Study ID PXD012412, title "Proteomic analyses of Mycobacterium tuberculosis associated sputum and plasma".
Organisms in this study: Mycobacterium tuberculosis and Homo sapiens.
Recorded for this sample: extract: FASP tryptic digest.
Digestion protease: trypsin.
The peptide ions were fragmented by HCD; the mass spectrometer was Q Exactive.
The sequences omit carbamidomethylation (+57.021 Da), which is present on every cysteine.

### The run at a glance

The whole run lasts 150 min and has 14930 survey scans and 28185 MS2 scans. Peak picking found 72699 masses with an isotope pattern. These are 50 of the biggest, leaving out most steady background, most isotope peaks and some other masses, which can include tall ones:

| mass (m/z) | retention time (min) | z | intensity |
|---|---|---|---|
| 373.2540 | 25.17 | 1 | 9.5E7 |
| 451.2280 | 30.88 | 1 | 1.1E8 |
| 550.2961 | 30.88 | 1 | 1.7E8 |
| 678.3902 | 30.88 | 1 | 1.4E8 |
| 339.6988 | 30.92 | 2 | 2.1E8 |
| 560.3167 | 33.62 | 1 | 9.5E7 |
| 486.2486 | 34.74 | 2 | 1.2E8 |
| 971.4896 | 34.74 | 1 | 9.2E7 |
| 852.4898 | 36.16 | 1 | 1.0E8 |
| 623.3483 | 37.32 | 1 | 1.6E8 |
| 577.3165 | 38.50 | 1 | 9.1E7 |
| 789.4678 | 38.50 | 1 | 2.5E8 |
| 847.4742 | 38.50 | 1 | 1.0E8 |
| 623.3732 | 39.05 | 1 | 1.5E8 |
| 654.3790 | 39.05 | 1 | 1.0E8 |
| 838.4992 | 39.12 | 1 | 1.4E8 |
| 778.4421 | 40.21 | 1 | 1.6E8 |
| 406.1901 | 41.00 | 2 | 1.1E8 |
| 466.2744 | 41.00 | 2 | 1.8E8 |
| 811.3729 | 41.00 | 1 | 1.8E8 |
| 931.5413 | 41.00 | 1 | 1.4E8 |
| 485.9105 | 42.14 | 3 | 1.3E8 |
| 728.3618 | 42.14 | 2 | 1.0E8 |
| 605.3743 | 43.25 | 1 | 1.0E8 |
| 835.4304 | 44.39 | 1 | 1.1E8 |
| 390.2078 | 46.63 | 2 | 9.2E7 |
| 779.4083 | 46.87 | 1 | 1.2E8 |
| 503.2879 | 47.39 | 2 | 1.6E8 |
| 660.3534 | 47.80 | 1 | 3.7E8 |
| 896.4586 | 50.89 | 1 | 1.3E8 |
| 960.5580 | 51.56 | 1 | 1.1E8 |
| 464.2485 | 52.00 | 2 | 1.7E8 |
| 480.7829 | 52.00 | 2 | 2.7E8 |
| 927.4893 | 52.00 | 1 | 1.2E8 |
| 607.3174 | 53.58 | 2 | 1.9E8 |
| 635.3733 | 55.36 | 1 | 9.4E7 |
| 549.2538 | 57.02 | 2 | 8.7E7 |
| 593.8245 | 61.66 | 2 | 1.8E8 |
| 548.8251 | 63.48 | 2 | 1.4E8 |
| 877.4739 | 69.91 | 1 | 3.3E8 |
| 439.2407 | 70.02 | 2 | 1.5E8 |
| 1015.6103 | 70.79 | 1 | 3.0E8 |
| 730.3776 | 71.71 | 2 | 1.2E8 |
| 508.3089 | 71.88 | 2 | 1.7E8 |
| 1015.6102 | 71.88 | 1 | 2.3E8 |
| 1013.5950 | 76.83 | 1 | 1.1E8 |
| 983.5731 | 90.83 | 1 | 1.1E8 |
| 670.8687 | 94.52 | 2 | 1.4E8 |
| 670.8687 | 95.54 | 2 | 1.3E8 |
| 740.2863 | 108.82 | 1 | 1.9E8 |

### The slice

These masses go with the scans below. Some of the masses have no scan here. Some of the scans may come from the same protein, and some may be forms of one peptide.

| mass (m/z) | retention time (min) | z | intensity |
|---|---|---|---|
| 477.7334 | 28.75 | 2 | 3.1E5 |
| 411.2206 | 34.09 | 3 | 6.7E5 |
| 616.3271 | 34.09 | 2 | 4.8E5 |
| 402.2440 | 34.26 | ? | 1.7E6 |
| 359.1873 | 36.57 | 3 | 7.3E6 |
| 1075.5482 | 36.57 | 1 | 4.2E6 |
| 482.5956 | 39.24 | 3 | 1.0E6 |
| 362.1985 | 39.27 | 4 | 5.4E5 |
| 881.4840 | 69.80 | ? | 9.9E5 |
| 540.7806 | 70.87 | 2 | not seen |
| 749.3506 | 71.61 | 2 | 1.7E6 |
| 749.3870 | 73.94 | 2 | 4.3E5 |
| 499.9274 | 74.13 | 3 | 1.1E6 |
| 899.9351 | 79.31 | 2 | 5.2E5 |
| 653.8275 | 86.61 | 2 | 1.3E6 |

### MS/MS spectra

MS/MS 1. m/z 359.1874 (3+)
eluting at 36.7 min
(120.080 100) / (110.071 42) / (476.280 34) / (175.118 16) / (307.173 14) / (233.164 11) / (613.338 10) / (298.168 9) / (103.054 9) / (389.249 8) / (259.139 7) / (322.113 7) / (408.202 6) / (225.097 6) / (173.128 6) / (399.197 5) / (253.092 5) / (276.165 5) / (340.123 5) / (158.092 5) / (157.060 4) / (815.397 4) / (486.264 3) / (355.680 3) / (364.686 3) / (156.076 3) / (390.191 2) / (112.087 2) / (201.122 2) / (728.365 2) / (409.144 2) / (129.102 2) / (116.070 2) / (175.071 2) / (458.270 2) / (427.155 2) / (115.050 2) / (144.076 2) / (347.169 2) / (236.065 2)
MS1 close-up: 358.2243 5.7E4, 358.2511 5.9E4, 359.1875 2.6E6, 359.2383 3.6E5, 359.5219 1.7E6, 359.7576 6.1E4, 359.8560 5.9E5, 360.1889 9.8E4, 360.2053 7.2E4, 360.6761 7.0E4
Annotated peaks: 175.118 [y1], 276.165 [y2], 389.249 [y3], 476.280 [y4], 613.338 [y5], 307.173 [y5++], 728.365 [y6], 364.686 [y6++], 815.397 [y7], 408.202 [y7++], 158.092 [y1-NH3], 259.139 [y2-NH3], 458.270 [y4-H2O], 298.168 [y5-H2O++], 355.680 [y6-H2O++], 399.197 [y7-H2O++], 233.164 [a2], 173.128 [internal IS-CO], 201.122 [internal IS], 225.097 [internal HS], 253.092 [internal DH], 322.113 [internal SDH-H2O], 340.123 [internal SDH], 427.155 [internal SDHS], 110.071 [Imm-H], 112.087 [Imm-R-NH3], 120.080 [Imm-F]
Peptide: FISDHSITR [0.99]
From: Scavenger receptor cysteine-rich domain-containing protein DMBT1 (DMBT1, Q9UGM3)

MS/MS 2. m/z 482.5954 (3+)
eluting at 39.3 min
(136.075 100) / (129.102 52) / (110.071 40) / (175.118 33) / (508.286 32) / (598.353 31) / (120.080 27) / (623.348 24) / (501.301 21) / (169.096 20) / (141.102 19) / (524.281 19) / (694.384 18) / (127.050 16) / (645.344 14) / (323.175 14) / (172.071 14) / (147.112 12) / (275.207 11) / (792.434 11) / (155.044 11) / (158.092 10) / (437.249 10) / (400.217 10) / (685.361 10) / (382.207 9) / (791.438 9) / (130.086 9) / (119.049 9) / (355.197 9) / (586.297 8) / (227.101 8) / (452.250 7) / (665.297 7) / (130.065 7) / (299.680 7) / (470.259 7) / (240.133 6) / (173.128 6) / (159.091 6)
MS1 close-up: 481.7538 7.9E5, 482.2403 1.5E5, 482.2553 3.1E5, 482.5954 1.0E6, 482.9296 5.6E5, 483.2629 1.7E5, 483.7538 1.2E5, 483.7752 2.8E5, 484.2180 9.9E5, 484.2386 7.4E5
Annotated peaks: 147.112 [y1], 275.207 [y2], 501.301 [y4], 598.353 [y5], 299.680 [y5++], 400.217 [b4], 586.297 [b5], 685.361 [b6], 129.102 [y1-H2O], 130.086 [y1-NH3], 155.044 [b2-H2O], 382.207 [b4-H2O], 355.197 [internal PEK], 452.250 [internal PPEK], 136.075 [Imm-Y], 159.091 [Imm-W]
Peptide: GDKVWVYPPEKK [0.99]
From: Hemopexin (HPX, P02790)
Further peaks fit a co-eluting peptide: GNPAVSYVR, 2+, precursor 481.75. Ions: 172.071 [b2], 175.118 [y1], 437.249 [y3], 524.281 [y4], 623.348 [y5], 694.384 [y6], 791.438 [y7]

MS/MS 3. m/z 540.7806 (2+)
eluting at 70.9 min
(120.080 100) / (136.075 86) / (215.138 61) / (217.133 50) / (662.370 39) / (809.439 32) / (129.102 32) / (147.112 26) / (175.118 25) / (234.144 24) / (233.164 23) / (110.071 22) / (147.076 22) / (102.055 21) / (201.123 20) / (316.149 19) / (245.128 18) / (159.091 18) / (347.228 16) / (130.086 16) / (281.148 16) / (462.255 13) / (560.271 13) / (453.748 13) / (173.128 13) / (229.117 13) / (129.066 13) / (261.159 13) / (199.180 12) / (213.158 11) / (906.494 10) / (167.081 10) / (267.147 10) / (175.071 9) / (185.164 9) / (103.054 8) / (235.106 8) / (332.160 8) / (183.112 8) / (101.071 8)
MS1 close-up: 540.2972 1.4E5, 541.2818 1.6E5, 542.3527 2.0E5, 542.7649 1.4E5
Annotated peaks: 147.112 [y1], 234.144 [y2], 347.228 [y3], 462.255 [y4], 662.370 [y6], 809.439 [y7], 906.494 [y8], 453.748 [y8++], 175.071 [b2], 129.102 [y1-H2O], 130.086 [y1-NH3], 147.076 [a2], 316.149 [internal SLD], 332.160 [internal SPF], 560.271 [internal PFSLD], 120.080 [Imm-F]
Peptide: SSPFSLDLSK [0.99]
From: Complement C4-A (C4A, P0C0L4) (or a close relative)

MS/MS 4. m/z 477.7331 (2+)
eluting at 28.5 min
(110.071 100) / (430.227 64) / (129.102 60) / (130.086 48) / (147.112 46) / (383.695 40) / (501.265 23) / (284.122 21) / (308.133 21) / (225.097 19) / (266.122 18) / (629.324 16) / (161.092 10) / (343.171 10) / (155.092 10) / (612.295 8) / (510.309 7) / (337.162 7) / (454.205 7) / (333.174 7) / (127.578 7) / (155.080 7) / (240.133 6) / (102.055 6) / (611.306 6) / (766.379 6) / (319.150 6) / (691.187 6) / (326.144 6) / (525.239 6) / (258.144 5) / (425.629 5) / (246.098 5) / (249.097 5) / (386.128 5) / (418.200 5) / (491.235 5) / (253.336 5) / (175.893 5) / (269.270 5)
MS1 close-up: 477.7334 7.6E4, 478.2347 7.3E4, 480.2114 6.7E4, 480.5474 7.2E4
Annotated peaks: 147.112 [y1], 333.174 [y3], 430.227 [y4], 501.265 [y5], 629.324 [y6], 766.379 [y7], 383.695 [y7++], 326.144 [b3], 454.205 [b4], 525.239 [b5], 129.102 [y1-H2O], 130.086 [y1-NH3], 258.144 [y2-H2O], 611.306 [y6-H2O], 612.295 [y6-NH3], 418.200 [y8-H2O++], 308.133 [b3-H2O], 161.092 [a2], 155.080 [internal PG], 225.097 [internal SH], 266.122 [internal HQ], 284.122 [internal PGE], 337.162 [internal HQA], 102.055 [Imm-E], 110.071 [Imm-H]
Peptide: TSHQAPGEK [0.99]
From: Zinc-alpha-2-glycoprotein (AZGP1, P25311)

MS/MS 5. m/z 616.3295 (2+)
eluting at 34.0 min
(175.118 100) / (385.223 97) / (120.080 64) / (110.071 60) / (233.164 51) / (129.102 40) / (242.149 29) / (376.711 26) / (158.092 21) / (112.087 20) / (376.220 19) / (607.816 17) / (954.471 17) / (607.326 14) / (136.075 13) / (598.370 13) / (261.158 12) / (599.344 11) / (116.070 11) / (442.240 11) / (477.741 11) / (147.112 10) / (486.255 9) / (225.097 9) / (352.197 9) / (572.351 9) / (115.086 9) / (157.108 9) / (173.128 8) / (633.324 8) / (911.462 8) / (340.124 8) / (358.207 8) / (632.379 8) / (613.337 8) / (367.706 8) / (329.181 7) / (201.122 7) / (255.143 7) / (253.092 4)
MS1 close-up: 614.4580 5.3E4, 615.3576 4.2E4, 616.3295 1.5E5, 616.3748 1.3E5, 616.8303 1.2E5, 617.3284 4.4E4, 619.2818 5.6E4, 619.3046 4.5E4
Compared with scan 1, this peptide measures about 156.10 Da heavier. The peaks in common include scan 1's y1. Moved by the same mass, divided by the ion's charge: that scan's y4 to 632.379 (y5 here), y5++ to 385.223 (y6++ here), y7++ to 486.255 (y8++ here).
Annotated peaks: 175.118 [y1], 632.379 [y5], 385.223 [y6++], 486.255 [y8++], 261.158 [b2], 157.108 [y1-H2O], 158.092 [y1-NH3], 376.220 [y6-H2O++], 376.711 [y6-NH3++], 954.471 [y8-NH3], 477.741 [y8-NH3++], 233.164 [a2], 607.326 [precursor-H2O++], 607.816 [precursor-NH3++], 173.128 [internal IS-CO], 201.122 [internal IS], 225.097 [internal HS], 253.092 [internal DH], 340.124 [internal SDH], 110.071 [Imm-H], 112.087 [Imm-R-NH3], 120.080 [Imm-F]
Peptide: FISDHSITRR [0.90]
From: Scavenger receptor cysteine-rich domain-containing protein DMBT1 (DMBT1, Q9UGM3)

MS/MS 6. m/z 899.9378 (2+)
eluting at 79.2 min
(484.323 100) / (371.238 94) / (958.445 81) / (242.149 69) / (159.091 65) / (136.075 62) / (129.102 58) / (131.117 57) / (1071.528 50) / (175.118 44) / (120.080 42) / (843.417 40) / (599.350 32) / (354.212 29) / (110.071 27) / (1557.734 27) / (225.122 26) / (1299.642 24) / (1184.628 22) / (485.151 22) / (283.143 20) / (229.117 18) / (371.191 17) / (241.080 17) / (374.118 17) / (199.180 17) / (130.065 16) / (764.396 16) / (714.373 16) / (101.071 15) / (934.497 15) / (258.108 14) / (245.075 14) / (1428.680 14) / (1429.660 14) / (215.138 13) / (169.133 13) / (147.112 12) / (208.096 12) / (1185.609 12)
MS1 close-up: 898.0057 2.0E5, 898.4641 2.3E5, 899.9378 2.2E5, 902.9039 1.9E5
Annotated peaks: 175.118 [y1], 371.238 [y3], 484.323 [y4], 599.350 [y5], 714.373 [y6], 843.417 [y7], 958.445 [y8], 1071.528 [y9], 1299.642 [y11], 1428.680 [y12], 1557.734 [y13], 242.149 [b2], 371.191 [b3], 354.212 [y3-NH3], 225.122 [b2-NH3], 229.117 [internal DL], 245.075 [internal ED], 258.108 [internal QE], 374.118 [internal EED], 101.071 [Imm-Q]
Peptide: LQEEDLIDEDDIPVR [0.99]
From: Complement C4-A (C4A, P0C0L4) (or a close relative)

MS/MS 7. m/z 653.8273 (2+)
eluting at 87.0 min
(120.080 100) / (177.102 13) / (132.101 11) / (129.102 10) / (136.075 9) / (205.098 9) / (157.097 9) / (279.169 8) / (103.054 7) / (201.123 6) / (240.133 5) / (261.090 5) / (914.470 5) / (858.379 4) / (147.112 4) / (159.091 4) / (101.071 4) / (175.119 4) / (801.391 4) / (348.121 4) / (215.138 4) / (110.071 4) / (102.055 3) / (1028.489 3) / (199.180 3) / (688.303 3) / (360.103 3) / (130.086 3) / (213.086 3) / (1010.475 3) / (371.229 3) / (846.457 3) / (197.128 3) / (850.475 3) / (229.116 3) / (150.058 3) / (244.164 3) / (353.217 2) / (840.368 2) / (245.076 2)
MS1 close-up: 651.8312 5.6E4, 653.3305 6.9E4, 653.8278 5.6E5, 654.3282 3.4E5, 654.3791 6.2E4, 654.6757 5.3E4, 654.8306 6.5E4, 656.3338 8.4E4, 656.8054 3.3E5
Annotated peaks: 132.101 [y1], 279.169 [y2], 371.229 [b3], 858.379 [b7], 1028.489 [b9], 240.133 [b2-H2O], 353.217 [b3-H2O], 840.368 [b7-H2O], 1010.475 [b9-H2O], 102.055 [a1], 177.102 [internal GF-CO], 201.123 [internal DL-CO], 205.098 [internal GF], 229.116 [internal DL], 245.076 [internal DE], 360.103 [internal DED], 101.071 [Imm-Q], 120.080 [Imm-F]
Peptide: EKLQDEDLGFL [0.90]
From: Complement factor B (CFB, P00751)

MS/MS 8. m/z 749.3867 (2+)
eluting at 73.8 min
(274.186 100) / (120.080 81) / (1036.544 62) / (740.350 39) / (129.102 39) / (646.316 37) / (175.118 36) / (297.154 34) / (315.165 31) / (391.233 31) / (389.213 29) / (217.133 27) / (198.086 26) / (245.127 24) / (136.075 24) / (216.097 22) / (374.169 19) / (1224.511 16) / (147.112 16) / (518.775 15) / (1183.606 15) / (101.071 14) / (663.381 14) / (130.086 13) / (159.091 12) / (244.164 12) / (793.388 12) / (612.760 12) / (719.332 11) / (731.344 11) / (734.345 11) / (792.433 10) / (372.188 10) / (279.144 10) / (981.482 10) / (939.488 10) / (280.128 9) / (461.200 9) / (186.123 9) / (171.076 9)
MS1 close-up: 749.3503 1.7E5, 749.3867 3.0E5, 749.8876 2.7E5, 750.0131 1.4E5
Annotated peaks: 147.112 [y1], 391.233 [y3], 663.381 [y6], 939.488 [y8], 1036.544 [y9], 518.775 [y9++], 1183.606 [y10], 216.097 [b2], 315.165 [b3], 129.102 [y1-H2O], 130.086 [y1-NH3], 198.086 [b2-H2O], 297.154 [b3-H2O], 101.071 [a1], 186.123 [internal GK], 217.133 [internal FP-CO], 245.127 [internal FP], 374.169 [internal PFE], 461.200 [internal PFES], 646.316 [internal PFESGK], 120.080 [Imm-F]
Peptide: QSVFPFESGKPFK [0.99]
From: Galectin-3 (LGALS3, P17931)

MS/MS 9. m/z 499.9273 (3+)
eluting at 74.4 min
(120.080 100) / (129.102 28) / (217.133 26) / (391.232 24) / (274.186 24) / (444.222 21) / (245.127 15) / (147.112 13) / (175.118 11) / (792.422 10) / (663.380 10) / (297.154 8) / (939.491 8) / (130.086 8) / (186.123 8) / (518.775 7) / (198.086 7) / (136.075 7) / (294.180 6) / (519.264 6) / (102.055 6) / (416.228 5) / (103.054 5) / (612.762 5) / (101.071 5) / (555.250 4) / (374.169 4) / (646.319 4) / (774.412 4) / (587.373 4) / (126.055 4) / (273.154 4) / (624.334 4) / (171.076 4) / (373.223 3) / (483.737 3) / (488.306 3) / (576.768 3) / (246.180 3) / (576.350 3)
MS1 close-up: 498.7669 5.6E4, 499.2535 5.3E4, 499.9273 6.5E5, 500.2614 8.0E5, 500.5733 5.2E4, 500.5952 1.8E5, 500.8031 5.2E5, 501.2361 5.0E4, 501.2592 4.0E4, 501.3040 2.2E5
The same neutral mass as scan 8, in a different charge state. Recurring here: that scan's y1, y3, y6, y8 and y9++.
Annotated peaks: 147.112 [y1], 294.180 [y2], 391.232 [y3], 576.350 [y5], 663.380 [y6], 792.422 [y7], 939.491 [y8], 518.775 [y9++], 129.102 [y1-H2O], 130.086 [y1-NH3], 373.223 [y3-H2O], 774.412 [y7-H2O], 198.086 [b2-H2O], 297.154 [b3-H2O], 444.222 [b4-H2O], 101.071 [a1], 186.123 [internal GK], 217.133 [internal FP-CO], 245.127 [internal FP], 273.154 [internal SGK], 374.169 [internal PFE], 646.319 [internal PFESGK], 102.055 [Imm-E], 120.080 [Imm-F]
Peptide: QSVFPFESGKPFK [0.99]
From: Galectin-3 (LGALS3, P17931)

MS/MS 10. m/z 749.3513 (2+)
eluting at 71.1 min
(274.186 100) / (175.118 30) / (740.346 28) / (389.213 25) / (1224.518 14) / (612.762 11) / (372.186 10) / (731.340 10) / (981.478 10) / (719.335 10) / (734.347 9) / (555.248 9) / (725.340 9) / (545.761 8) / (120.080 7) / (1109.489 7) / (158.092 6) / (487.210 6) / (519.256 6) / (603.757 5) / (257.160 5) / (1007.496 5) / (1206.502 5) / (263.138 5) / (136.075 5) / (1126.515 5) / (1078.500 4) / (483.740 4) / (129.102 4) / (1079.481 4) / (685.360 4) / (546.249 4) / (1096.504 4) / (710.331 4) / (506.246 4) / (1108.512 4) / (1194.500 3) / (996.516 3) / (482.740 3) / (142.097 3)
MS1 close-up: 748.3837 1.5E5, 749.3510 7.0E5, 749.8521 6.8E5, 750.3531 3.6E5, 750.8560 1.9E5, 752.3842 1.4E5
Annotated peaks: 175.118 [y1], 274.186 [y2], 389.213 [y3], 482.740 [y8++], 1109.489 [b11], 1224.518 [b12], 158.092 [y1-NH3], 257.160 [y2-NH3], 372.186 [y3-NH3], 545.761 [y10-H2O++], 546.249 [y10-NH3++], 1206.502 [b12-H2O], 740.346 [precursor-H2O++], 120.080 [Imm-F]
Peptide: FGQGSGPIVLDDVR and a calcium ion in place of two protons (+37.947 Da), position not fixed by the fragments [0.40]
From: Scavenger receptor cysteine-rich domain-containing protein DMBT1 (DMBT1, Q9UGM3), if the peptide is right

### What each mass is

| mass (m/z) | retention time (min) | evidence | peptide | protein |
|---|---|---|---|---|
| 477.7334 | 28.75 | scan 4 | TSHQAPGEK | AZGP1 |
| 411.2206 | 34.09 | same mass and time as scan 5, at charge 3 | FISDHSITRR | DMBT1 |
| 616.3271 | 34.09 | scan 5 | FISDHSITRR | DMBT1 |
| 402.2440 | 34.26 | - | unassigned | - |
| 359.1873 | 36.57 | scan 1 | FISDHSITR | DMBT1 |
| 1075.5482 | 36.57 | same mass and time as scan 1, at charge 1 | FISDHSITR | DMBT1 |
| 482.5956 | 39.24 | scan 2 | GDKVWVYPPEKK | HPX |
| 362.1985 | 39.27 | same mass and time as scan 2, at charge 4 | GDKVWVYPPEKK | HPX |
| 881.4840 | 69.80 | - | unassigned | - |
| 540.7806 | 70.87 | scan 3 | SSPFSLDLSK | C4A (or a close relative) |
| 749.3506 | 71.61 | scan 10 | FGQGSGPIVLDDVR and a calcium ion in place of two protons (+37.947 Da), position not fixed by the fragments (only a guess) | DMBT1, if the peptide is right |
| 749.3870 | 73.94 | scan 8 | QSVFPFESGKPFK | LGALS3 |
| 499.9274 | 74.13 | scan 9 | QSVFPFESGKPFK | LGALS3 |
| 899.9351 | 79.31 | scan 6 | LQEEDLIDEDDIPVR | C4A (or a close relative) |
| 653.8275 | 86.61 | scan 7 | EKLQDEDLGFL | CFB |

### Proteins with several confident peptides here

- Scans 1 and 5: 2 peptides of Scavenger receptor cysteine-rich domain-containing protein DMBT1 (DMBT1, Q9UGM3). These scans cover residues 2099-2108 of its 2413 residues. Scan 10 may belong here too.
- Scans 3 and 6: 2 peptides of Complement C4-A (C4A, P0C0L4). These scans cover residues 364-373 and 761-775 of its 1744 residues. Each could also come from a close relative.